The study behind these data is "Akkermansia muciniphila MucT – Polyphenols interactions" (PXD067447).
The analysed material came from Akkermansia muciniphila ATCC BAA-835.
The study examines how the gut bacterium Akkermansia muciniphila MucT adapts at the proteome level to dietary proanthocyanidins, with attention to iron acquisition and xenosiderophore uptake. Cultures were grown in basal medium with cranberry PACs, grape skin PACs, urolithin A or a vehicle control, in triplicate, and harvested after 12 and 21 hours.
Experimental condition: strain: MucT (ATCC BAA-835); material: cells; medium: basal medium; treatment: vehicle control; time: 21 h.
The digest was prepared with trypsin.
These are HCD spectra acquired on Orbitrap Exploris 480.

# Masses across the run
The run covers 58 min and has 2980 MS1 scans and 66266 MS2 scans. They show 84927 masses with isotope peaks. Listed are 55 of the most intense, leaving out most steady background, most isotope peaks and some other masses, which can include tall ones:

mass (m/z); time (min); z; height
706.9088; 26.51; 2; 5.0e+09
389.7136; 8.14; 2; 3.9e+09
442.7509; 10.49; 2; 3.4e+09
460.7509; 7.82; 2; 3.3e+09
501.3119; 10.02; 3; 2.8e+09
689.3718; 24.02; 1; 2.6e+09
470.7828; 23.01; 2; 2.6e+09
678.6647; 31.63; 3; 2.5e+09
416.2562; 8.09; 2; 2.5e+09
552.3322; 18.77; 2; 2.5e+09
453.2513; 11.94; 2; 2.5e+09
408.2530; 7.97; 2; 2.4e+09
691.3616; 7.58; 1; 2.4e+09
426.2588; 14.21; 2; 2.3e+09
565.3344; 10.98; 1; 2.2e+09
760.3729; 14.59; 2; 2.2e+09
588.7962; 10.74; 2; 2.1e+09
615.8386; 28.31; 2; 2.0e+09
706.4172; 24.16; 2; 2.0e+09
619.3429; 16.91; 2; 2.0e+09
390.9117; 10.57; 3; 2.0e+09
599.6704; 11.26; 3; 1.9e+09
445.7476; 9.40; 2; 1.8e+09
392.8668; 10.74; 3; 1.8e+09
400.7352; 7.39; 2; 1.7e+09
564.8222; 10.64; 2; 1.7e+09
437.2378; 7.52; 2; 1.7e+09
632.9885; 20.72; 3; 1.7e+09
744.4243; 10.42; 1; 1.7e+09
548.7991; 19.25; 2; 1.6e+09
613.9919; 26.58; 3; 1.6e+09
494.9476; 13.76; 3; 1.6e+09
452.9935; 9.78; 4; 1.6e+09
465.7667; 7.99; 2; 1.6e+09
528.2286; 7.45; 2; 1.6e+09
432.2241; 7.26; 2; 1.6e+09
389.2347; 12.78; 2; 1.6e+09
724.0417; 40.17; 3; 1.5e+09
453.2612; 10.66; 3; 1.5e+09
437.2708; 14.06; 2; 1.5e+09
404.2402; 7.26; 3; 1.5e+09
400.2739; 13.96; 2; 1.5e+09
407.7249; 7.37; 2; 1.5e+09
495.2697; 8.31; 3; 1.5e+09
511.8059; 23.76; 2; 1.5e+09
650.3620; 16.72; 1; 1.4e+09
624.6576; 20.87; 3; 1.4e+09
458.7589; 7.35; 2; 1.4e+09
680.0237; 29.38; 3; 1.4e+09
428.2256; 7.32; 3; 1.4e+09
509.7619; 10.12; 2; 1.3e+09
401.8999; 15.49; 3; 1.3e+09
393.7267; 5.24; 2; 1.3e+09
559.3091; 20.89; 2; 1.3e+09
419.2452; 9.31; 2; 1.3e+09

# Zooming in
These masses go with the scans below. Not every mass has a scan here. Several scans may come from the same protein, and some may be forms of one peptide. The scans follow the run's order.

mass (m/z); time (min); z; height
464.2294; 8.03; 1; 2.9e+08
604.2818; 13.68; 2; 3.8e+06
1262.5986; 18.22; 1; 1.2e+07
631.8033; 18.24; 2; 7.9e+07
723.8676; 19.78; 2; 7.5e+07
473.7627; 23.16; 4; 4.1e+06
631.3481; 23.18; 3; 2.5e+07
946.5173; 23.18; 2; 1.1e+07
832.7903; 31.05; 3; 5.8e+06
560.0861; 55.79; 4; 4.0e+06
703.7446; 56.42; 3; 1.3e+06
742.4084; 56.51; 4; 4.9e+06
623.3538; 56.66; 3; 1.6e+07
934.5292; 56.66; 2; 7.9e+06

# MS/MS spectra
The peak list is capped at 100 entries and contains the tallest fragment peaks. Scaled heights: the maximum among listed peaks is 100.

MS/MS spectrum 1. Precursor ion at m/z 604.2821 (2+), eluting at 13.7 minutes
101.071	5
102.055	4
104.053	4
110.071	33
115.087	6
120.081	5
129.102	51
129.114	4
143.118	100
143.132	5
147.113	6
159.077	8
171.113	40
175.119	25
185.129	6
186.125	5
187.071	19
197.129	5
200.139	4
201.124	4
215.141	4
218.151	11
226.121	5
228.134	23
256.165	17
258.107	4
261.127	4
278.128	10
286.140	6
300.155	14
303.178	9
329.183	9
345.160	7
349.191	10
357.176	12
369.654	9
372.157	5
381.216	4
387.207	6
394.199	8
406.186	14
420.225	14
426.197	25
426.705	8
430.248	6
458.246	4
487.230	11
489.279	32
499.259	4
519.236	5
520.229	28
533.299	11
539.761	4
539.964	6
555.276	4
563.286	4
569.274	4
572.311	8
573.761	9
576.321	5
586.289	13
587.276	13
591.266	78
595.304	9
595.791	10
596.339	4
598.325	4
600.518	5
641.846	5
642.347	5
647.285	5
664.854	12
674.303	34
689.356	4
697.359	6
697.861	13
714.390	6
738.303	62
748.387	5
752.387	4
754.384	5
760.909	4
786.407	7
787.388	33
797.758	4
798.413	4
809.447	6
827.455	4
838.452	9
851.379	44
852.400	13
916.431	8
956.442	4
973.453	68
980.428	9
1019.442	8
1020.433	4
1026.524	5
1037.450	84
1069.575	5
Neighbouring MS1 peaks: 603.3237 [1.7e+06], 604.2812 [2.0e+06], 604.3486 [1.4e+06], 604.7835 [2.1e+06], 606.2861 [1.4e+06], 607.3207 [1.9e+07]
Best candidate: AVGELM[+15.9949]ANQCR (0.99)
Assigned peaks: y1 = 175.119, y2 = 278.128, y3 = 406.186, y4 = 520.229, y5 = 591.266, y6 = 738.303, y6(2+) = 369.654, y7 = 851.379, y7(2+) = 426.197, y8 = 980.428, y9 = 1037.450, b2 = 171.113, b3 = 228.134, b4 = 357.176, y6-CH4SO = 674.303, y7-CH4SO = 787.388, y7-CH4SO(2+) = 394.199, y8-CH4SO = 916.431, y9-CH4SO = 973.453, y9-H2O = 1019.442, y9-NH3 = 1020.433, a2 = 143.118, a3 = 200.139, a4 = 329.183, int. GE-CO = 159.077, int. GE = 187.071, int. LM[+15.9949] = 261.127, int. VGE = 286.140, int. GEL = 300.155, imm. Q = 101.071, imm. E = 102.055, imm. M = 104.053, imm. R = 129.114

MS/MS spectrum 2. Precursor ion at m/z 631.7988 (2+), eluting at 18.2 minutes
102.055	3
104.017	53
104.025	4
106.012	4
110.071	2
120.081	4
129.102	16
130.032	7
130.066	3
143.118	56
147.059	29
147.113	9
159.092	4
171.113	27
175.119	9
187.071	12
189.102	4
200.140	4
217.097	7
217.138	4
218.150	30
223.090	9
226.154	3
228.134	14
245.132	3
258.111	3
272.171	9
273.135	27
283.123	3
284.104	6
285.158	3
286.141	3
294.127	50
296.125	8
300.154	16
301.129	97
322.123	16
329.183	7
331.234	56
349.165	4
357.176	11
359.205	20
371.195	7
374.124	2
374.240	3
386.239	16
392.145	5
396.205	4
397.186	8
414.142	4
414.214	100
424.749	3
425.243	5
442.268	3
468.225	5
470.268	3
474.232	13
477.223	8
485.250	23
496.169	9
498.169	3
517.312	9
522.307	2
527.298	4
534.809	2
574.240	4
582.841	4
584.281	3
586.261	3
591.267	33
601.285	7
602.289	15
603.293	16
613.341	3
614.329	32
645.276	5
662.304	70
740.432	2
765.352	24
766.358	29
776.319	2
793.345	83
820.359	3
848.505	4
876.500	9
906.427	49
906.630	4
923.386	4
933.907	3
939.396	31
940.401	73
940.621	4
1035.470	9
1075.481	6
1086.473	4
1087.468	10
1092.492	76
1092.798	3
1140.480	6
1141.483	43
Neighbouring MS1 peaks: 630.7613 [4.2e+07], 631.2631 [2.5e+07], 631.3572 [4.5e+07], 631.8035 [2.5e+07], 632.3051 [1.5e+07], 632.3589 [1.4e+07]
Relative to scan 1, the neutral mass is about 55.03 Da heavier. Recurring here: that scan's b2, b3, b4 and y1. Shifted by that mass: that scan's y6 to 793.345, y7 to 906.427, y8 to 1035.470, y9 to 1092.492.
Best candidate: AVGELMANQC[+71.0371]R (0.90)
Assigned peaks: y1 = 175.119, y2 = 349.165, y3 = 477.223, y4 = 591.267, y5 = 662.304, y6 = 793.345, y7 = 906.427, y8 = 1035.470, y9 = 1092.492, b2 = 171.113, b3 = 228.134, b4 = 357.176, y4-NH3 = 574.240, y5-NH3 = 645.276, y6-NH3 = 776.319, a2 = 143.118, a3 = 200.140, a4 = 329.183, int. VGE = 286.141, int. GEL = 300.154, imm. E = 102.055

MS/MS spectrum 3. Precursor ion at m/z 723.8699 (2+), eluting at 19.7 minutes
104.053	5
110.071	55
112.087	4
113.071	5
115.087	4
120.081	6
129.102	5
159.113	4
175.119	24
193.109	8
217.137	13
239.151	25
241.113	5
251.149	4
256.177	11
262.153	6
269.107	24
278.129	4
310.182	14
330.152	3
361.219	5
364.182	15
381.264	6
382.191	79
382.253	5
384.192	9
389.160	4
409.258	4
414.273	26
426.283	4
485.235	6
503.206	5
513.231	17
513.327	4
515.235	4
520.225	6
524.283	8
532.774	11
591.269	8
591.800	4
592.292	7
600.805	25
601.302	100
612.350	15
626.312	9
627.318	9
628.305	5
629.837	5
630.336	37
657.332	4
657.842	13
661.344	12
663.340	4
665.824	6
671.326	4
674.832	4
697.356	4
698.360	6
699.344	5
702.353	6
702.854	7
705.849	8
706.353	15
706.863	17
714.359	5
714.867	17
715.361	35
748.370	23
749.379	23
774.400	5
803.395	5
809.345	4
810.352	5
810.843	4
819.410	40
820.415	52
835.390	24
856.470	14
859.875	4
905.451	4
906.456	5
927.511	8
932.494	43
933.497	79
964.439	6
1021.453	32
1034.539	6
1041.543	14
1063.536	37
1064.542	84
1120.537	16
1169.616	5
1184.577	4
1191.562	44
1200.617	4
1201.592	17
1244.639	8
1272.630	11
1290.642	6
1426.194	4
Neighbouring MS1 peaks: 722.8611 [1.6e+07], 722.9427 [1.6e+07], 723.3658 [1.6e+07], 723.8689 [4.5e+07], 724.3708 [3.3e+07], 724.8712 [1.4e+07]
Against scan 1, this peptide measures about 239.18 Da heavier. Shared peaks include scan 1's y1, y2, y4 and y5.
Best candidate: VRAVGELMANQCR (0.99)
Assigned peaks: y1 = 175.119, y2 = 278.129, y4 = 520.225, y5 = 591.269, y7 = 835.390, y8 = 964.439, y9 = 1021.453, y10 = 1120.537, y11 = 1191.562, b2 = 256.177, b4 = 426.283, b6 = 612.350, b8 = 856.470, b9 = 927.511, b10 = 1041.543, b11 = 1169.616, b12 = 1272.630, y3-NH3 = 389.160, y4-NH3 = 503.206, y12-NH3(2+) = 665.824, b2-NH3 = 239.151, b3-NH3 = 310.182, b4-NH3 = 409.258, b12-NH3(2+) = 628.305, p-H2O(2+) = 714.867, p-NH3(2+) = 715.361, imm. M = 104.053, imm. R-NH3 = 112.087
Another precursor seems to contribute: MLHMLASHYVSR [z=2] - y2 = 262.153, y3 = 361.219, b3 = 382.191, b4 = 513.231, y4 = 524.283, b5 = 626.312, y5 = 661.344, b6 = 697.356, y6 = 748.370, y7 = 819.410, y8 = 932.494, y9 = 1063.536

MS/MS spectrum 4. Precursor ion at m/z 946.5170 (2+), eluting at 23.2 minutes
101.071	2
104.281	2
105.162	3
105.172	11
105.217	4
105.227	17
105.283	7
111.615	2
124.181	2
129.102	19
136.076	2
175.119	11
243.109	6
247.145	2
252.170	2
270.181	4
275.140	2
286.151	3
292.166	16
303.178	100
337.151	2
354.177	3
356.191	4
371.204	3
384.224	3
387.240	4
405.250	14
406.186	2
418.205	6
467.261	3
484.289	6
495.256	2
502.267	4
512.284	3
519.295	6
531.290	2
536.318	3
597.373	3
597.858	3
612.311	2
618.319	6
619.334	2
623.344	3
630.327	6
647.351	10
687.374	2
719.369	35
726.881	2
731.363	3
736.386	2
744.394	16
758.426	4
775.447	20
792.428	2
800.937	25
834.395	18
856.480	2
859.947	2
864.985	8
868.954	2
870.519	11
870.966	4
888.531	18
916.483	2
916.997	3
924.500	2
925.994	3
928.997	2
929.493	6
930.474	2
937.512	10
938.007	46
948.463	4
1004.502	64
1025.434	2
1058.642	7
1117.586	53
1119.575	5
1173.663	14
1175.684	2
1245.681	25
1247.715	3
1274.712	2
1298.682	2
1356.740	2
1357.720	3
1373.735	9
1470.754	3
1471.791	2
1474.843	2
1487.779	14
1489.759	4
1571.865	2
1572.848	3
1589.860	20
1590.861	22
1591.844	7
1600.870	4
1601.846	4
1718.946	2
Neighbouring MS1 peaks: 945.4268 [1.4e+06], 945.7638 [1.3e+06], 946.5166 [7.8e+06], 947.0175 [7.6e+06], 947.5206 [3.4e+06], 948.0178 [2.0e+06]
Best candidate: YKINQKLGLDTSLDQR (0.99)
Assigned peaks: y1 = 175.119, y2 = 303.178, y3 = 418.205, y4 = 531.290, y5 = 618.319, y6 = 719.369, y7 = 834.395, y9 = 1004.502, y10 = 1117.586, y11 = 1245.681, y11(2+) = 623.344, y12 = 1373.735, y12(2+) = 687.374, y13 = 1487.779, y13(2+) = 744.394, y14 = 1600.870, y14(2+) = 800.937, y15(2+) = 864.985, b2 = 292.166, b3 = 405.250, b4 = 519.295, b5 = 647.351, b6 = 775.447, b7 = 888.531, b9 = 1058.642, b10 = 1173.663, b11 = 1274.712, b14 = 1589.860, y2-NH3 = 286.151, y13-NH3 = 1470.754, y14-NH3(2+) = 792.428, b2-NH3 = 275.140, b3-H2O = 387.240, b4-NH3 = 502.267, b5-NH3 = 630.327, b6-NH3 = 758.426, b7-H2O = 870.519, p-H2O(2+) = 937.512, p-NH3(2+) = 938.007, int. NQ = 243.109, int. INQ = 356.191, int. NQK = 371.204, int. KINQ = 484.289, imm. Q = 101.071, imm. Y = 136.076, b14 isotope = 1590.861

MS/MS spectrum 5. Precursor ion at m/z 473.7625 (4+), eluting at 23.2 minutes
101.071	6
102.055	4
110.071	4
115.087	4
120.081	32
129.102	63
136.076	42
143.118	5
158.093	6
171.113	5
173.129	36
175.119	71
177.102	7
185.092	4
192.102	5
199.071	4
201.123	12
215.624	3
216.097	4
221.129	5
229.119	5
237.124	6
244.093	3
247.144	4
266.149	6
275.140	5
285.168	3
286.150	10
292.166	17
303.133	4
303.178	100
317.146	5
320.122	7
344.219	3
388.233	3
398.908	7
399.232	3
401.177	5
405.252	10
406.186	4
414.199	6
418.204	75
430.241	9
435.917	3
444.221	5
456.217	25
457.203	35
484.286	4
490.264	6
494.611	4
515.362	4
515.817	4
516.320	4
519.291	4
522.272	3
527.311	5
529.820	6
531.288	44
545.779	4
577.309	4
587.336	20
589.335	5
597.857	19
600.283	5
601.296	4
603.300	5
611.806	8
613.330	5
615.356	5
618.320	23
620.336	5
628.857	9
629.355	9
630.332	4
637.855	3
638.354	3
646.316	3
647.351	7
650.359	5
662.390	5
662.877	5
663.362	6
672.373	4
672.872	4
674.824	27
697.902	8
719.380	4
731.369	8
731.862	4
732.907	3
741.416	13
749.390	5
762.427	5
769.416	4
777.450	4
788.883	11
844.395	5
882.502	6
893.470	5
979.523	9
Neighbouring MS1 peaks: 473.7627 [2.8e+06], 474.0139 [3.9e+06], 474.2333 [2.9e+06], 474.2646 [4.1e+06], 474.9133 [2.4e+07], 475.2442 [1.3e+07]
Same neutral mass as scan 4, in a different charge state and at about the same time. Recurring here: scan 4's b4, b5, y1, y2, y3, y4, y5 and y6.
Best candidate: YKINQKLGLDTSLDQR (0.99)
Assigned peaks: y1 = 175.119, y2 = 303.178, y3 = 418.204, y4 = 531.288, y4(2+) = 266.149, y5 = 618.320, y6 = 719.380, b2 = 292.166, b3 = 405.252, b4 = 519.291, b5 = 647.351, b6(2+) = 388.233, b9(2+) = 529.820, b10(2+) = 587.336, b11(2+) = 637.855, y1-NH3 = 158.093, y2-H2O = 285.168, y2-NH3 = 286.150, y3-NH3 = 401.177, y5-NH3 = 601.296, b2-NH3 = 275.140, b5-NH3 = 630.332, b11-H2O(2+) = 628.857, b11-NH3(2+) = 629.355, b12-H2O(2+) = 672.373, b12-NH3(2+) = 672.872, int. LG-CO = 143.118, int. LG = 171.113, int. SL-CO = 173.129, int. SL = 201.123, int. DQ-CO = 216.097, int. LD = 229.119, int. DQ = 244.093, int. KINQ = 484.286, imm. Q = 101.071, imm. Y = 136.076, b11(2+) isotope = 638.354

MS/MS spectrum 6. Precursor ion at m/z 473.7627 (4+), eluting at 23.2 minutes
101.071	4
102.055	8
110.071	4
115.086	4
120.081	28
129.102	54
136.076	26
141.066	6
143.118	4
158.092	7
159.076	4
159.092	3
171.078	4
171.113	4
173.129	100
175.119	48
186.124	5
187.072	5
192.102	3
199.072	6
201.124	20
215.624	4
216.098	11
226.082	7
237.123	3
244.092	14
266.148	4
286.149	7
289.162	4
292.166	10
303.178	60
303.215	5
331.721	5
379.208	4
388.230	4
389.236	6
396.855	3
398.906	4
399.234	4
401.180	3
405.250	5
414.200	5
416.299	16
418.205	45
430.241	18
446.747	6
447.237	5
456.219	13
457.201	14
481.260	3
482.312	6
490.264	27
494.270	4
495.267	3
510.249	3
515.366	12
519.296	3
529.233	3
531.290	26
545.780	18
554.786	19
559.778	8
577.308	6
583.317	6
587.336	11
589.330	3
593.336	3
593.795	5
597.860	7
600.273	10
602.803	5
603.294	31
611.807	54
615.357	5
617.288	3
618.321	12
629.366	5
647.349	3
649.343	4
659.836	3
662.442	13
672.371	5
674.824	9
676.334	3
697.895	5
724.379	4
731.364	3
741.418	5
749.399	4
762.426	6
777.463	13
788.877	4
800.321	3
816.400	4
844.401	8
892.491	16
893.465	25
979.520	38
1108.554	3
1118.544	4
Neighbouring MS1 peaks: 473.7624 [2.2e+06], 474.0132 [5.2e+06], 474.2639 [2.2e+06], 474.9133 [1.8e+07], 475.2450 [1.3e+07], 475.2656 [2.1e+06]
Same precursor as scan 5 and at about the same time. Recurring here: that scan's b6(2+), b10(2+), y1, y2, y3, y4, y4(2+) and y5.
Best candidate: YKINQKLGLDTSLDQR (0.99)
Assigned peaks: y1 = 175.119, y2 = 303.178, y3 = 418.205, y4 = 531.290, y4(2+) = 266.148, y5 = 618.321, b2 = 292.166, b3 = 405.250, b4 = 519.296, b5 = 647.349, b6(2+) = 388.230, b10(2+) = 587.336, y1-NH3 = 158.092, y2-NH3 = 286.149, y3-NH3 = 401.180, b12-H2O(2+) = 672.371, imm. Q = 101.071, imm. Y = 136.076

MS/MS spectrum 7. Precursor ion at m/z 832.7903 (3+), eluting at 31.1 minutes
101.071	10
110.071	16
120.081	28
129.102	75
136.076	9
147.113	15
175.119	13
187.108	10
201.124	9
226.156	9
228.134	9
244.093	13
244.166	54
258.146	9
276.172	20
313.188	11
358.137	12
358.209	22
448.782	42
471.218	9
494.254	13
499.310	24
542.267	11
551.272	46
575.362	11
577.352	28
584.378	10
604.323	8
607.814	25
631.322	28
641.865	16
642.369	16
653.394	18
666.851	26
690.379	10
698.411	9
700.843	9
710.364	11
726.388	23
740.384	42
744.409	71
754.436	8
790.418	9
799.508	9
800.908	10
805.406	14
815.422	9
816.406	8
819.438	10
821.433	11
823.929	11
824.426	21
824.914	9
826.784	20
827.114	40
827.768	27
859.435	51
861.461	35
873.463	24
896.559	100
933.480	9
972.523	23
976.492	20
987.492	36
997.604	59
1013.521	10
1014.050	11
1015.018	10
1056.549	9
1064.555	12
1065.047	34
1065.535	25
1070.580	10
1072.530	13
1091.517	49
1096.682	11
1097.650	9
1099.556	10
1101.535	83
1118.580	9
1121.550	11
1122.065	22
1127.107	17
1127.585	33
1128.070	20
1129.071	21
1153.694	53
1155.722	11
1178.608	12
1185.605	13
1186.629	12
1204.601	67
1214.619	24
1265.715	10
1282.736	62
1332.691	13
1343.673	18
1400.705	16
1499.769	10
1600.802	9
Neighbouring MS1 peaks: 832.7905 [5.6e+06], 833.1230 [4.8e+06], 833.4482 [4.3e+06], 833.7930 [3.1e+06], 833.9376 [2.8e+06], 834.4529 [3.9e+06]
Best candidate: ERMTLIDQNIEGVTPSKLINPK (0.99)
Assigned peaks: y1 = 147.113, y2 = 244.166, y3 = 358.209, y5 = 584.378, y7 = 799.508, y8 = 896.559, y8(2+) = 448.782, y9 = 997.604, y9(2+) = 499.310, y10 = 1096.682, y11 = 1153.694, y11(2+) = 577.352, y12 = 1282.736, y12(2+) = 641.865, y13(2+) = 698.411, b5 = 631.322, b6 = 744.409, b7 = 859.435, b8 = 987.492, b8(2+) = 494.254, b9 = 1101.535, b9(2+) = 551.272, b10 = 1214.619, b10(2+) = 607.814, b11 = 1343.673, b12(2+) = 700.843, b13 = 1499.769, b14 = 1600.802, b14(2+) = 800.908, b20(2+) = 1127.107, y1-H2O = 129.102, y2-H2O = 226.156, y12-NH3 = 1265.715, b6-H2O = 726.388, b9-H2O(2+) = 542.267, b20-NH3(2+) = 1118.580, a10 = 1186.629, p-H2O(3+) = 826.784, p-NH3(3+) = 827.114, int. VT = 201.124, int. NI = 228.134, int. DQ = 244.093, int. GVT = 258.146, int. PSK = 313.188, int. DQN = 358.137, int. IDQN = 471.218, imm. Q = 101.071, y12(2+) isotope = 642.369

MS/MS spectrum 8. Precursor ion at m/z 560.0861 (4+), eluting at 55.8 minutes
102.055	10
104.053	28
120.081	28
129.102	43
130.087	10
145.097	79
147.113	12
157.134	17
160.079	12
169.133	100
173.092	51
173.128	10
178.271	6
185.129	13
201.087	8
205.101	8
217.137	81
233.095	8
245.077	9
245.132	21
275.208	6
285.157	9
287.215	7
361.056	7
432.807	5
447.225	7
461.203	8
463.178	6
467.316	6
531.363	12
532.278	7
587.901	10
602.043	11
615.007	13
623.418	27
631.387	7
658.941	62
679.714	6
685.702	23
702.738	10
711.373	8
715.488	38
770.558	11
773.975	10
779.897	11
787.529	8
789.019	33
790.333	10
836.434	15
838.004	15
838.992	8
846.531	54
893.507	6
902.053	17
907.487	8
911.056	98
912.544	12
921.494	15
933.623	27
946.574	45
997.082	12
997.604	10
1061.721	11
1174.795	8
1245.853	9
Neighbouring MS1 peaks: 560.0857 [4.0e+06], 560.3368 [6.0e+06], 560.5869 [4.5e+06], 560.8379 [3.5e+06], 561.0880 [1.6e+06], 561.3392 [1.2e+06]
Best candidate: LMTAEDFLAALKYLLRLKK (0.99)
Assigned peaks: y1 = 147.113, y2 = 275.208, y6 = 770.558, y7 = 933.623, y7(2+) = 467.316, y8 = 1061.721, y8(2+) = 531.363, y9 = 1174.795, y9(2+) = 587.901, y10 = 1245.853, y10(2+) = 623.418, y11(2+) = 658.941, y12(2+) = 715.488, y13(2+) = 789.019, y14(2+) = 846.531, y15(2+) = 911.056, y16(2+) = 946.574, y16(3+) = 631.387, y17(2+) = 997.082, b2 = 245.132, y1-H2O = 129.102, y1-NH3 = 130.087, y15-H2O(2+) = 902.053, b7-H2O = 790.333, a2 = 217.137, int. TA-CO = 145.097, int. LA-CO = 157.134, int. TA = 173.092, int. LA = 185.129, int. AE = 201.087, int. MT-CO = 205.101, int. MT = 233.095, int. ED = 245.077, int. DFLA = 447.225, int. AEDF = 463.178, imm. E = 102.055, imm. M = 104.053, imm. F = 120.081

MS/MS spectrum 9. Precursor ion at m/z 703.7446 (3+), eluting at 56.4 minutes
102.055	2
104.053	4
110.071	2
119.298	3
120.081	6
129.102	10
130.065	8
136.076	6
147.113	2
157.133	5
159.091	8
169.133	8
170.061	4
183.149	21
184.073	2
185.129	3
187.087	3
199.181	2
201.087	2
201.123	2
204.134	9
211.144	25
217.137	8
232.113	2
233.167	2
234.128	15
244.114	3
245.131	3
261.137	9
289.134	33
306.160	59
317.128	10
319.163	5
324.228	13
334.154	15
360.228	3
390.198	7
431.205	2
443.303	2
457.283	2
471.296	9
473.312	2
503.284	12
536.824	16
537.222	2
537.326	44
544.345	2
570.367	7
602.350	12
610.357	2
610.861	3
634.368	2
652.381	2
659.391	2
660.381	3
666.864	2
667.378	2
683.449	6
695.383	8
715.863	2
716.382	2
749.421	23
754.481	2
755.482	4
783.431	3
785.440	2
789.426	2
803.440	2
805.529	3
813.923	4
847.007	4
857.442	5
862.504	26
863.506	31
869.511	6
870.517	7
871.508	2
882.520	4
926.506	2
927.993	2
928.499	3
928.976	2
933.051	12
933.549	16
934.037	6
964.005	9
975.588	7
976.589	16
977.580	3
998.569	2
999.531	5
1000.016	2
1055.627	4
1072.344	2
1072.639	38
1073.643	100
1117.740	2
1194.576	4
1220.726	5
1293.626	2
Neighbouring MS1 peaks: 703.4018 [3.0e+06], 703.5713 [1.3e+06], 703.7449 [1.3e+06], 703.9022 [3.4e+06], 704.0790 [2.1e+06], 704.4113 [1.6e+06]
Relative to scan 8, this peptide measures about 128.10 Da lighter. Recurring here: scan 8's b2 and y1. Shifted by that mass, divided by the ion's charge: that scan's y7 to 805.529 (y6 here), y10 to 1117.740 (y9 here), y15(2+) to 847.007 (y14(2+) here), y16(2+) to 882.520 (y15(2+) here), y17(2+) to 933.051 (y16(2+) here).
Best candidate: LMTAEDFLAALKYLLRLK (0.90)
Assigned peaks: y1 = 147.113, y6 = 805.529, y9 = 1117.740, y14(2+) = 847.007, y15(2+) = 882.520, y16(2+) = 933.051, y17(2+) = 998.569, b2 = 245.131, y1-H2O = 129.102, a2 = 217.137, imm. E = 102.055, imm. M = 104.053, imm. F = 120.081, imm. Y = 136.076, y16(2+) isotope = 933.549
Another precursor seems to contribute: WFPLLFVLADGK [z=2] - y2 = 204.134, y3 = 319.163, b2 = 334.154, y4 = 390.198, b3 = 431.205, y5 = 503.284, y6 = 602.350, y7 = 749.421, y8 = 862.504, y9 = 975.588, y10 = 1072.639

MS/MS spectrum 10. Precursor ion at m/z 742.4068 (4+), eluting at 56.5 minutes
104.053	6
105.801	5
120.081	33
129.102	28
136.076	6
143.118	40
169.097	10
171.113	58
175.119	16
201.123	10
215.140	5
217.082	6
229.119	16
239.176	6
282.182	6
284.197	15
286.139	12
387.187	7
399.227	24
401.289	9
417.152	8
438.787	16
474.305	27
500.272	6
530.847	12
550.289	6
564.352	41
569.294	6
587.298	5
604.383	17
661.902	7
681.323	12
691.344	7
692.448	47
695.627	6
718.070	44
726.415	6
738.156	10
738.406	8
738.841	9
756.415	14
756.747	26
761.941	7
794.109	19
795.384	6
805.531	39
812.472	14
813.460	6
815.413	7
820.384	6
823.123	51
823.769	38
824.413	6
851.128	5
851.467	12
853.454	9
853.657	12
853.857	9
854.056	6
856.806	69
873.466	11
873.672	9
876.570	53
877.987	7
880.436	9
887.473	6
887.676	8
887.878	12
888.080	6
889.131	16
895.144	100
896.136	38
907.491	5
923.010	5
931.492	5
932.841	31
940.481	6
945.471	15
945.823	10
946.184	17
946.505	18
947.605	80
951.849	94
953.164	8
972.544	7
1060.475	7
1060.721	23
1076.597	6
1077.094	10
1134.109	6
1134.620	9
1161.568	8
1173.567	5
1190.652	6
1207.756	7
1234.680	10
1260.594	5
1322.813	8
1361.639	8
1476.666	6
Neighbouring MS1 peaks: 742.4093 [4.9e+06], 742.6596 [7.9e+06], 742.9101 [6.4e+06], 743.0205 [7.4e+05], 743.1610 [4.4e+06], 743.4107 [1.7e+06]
Best candidate: LGLDTSLDQRLMTAEDFLAALKYLLR (0.99)
Assigned peaks: y1 = 175.119, y3 = 401.289, y4 = 564.352, y5 = 692.448, y6 = 805.531, y7 = 876.570, y7(2+) = 438.787, y8 = 947.605, y8(2+) = 474.305, y9(2+) = 530.847, y10 = 1207.756, y10(2+) = 604.383, y11(2+) = 661.902, y12(2+) = 726.415, y13(2+) = 761.941, y14(2+) = 812.472, y15(2+) = 877.987, y18(2+) = 1076.597, y18(3+) = 718.070, y19(2+) = 1134.109, y19(3+) = 756.415, y20(2+) = 1190.652, y20(3+) = 794.109, y21(3+) = 823.123, y22(3+) = 856.806, y23(3+) = 895.144, y24(3+) = 932.841, y25(3+) = 951.849, b2 = 171.113, b3 = 284.197, b4 = 399.227, b5 = 500.272, b6 = 587.298, b8 = 815.413, b10(2+) = 550.289, b16(2+) = 880.436, b25(3+) = 931.492, b6-H2O = 569.294, a2 = 143.118, p-NH3(4+) = 738.156, int. SL = 201.123, int. DT = 217.082, int. LD = 229.119, int. GLD = 286.139, int. GLDT = 387.187, imm. M = 104.053, imm. F = 120.081, imm. Y = 136.076, p-NH3(4+) isotope = 738.406, y19(3+) isotope = 756.747, y18(2+) isotope = 1077.094, y19(2+) isotope = 1134.620

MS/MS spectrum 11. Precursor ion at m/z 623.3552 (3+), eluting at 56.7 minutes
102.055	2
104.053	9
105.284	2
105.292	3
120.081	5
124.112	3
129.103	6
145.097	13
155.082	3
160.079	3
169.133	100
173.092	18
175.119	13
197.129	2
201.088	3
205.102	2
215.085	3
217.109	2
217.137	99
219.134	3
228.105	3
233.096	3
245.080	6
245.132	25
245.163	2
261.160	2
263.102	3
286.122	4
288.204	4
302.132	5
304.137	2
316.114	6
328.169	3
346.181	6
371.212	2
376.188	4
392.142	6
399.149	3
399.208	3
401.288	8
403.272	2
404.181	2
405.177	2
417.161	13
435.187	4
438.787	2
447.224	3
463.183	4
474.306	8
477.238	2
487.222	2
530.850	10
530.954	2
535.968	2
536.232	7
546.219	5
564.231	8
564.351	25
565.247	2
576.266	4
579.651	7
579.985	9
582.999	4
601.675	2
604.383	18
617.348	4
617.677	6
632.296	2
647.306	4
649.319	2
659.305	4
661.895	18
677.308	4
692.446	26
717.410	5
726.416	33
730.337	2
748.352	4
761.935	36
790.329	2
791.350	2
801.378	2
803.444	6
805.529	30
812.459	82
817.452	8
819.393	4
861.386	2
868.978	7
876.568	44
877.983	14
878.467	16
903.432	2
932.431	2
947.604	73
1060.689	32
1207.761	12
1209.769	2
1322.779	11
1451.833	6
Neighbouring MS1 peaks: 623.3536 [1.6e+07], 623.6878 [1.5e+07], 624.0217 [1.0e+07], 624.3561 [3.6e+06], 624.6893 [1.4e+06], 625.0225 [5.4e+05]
Against scan 9, this peptide measures about 241.17 Da lighter. Shared peaks include that scan's b2. Shifted by that mass, divided by the ion's charge: scan 9's y6 to 564.351 (y4 here), y9 to 876.568 (y7 here), y14(2+) to 726.416 (y12(2+) here), y15(2+) to 761.935 (y13(2+) here), y16(2+) to 812.459 (y14(2+) here).
Best candidate: LMTAEDFLAALKYLLR (0.90)
Assigned peaks: y1 = 175.119, y2 = 288.204, y3 = 401.288, y4 = 564.351, y5 = 692.446, y6 = 805.529, y6(2+) = 403.272, y7 = 876.568, y7(2+) = 438.787, y8 = 947.604, y8(2+) = 474.306, y9 = 1060.689, y9(2+) = 530.850, y10 = 1207.761, y10(2+) = 604.383, y11 = 1322.779, y11(2+) = 661.895, y12 = 1451.833, y12(2+) = 726.416, y13(2+) = 761.935, y14(2+) = 812.459, y15(2+) = 877.983, b2 = 245.132, b3 = 346.181, y12-H2O(2+) = 717.410, y15-H2O(2+) = 868.978, b3-H2O = 328.169, b4-H2O = 399.208, b8-H2O = 903.432, a2 = 217.137, p-H2O(3+) = 617.348, p-NH3(3+) = 617.677, int. TA-CO = 145.097, int. TA-H2O = 155.082, int. TA = 173.092, int. AE = 201.088, int. MT-CO = 205.102, int. MT-H2O = 215.085, int. MT = 233.096, int. FL = 261.160, int. DF = 263.102, int. AED = 316.114, int. DFL = 376.188, int. TAED = 417.161, int. DFLA = 447.224, int. AEDF = 463.183, imm. E = 102.055, imm. M = 104.053, imm. F = 120.081

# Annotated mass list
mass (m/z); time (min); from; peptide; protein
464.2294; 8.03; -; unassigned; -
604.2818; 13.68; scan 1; AVGELM[+15.9949]ANQCR; rpoB
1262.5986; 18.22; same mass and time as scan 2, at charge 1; AVGELMANQC[+71.0371]R; rpoB
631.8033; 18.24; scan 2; AVGELMANQC[+71.0371]R; rpoB
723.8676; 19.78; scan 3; VRAVGELMANQCR; rpoB
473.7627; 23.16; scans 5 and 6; YKINQKLGLDTSLDQR; rpoB
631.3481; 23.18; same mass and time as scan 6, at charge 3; YKINQKLGLDTSLDQR; rpoB
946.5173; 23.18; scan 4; YKINQKLGLDTSLDQR; rpoB
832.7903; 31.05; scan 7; ERMTLIDQNIEGVTPSKLINPK; rpoB
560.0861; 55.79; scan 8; LMTAEDFLAALKYLLRLKK; rpoB
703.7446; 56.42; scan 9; LMTAEDFLAALKYLLRLK; rpoB
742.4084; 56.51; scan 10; LGLDTSLDQRLMTAEDFLAALKYLLR; rpoB
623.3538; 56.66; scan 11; LMTAEDFLAALKYLLR; rpoB
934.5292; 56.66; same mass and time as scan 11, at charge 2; LMTAEDFLAALKYLLR; rpoB

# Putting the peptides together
- Scans 1, 2, 3, 4, 5, 6, 7, 8, 9, 10 and 11: 8 peptides of DNA-directed RNA polymerase subunit beta (rpoB, B2UQY2). These scans cover residues 335-369, 385-397 and 409-430 of its 1312 residues.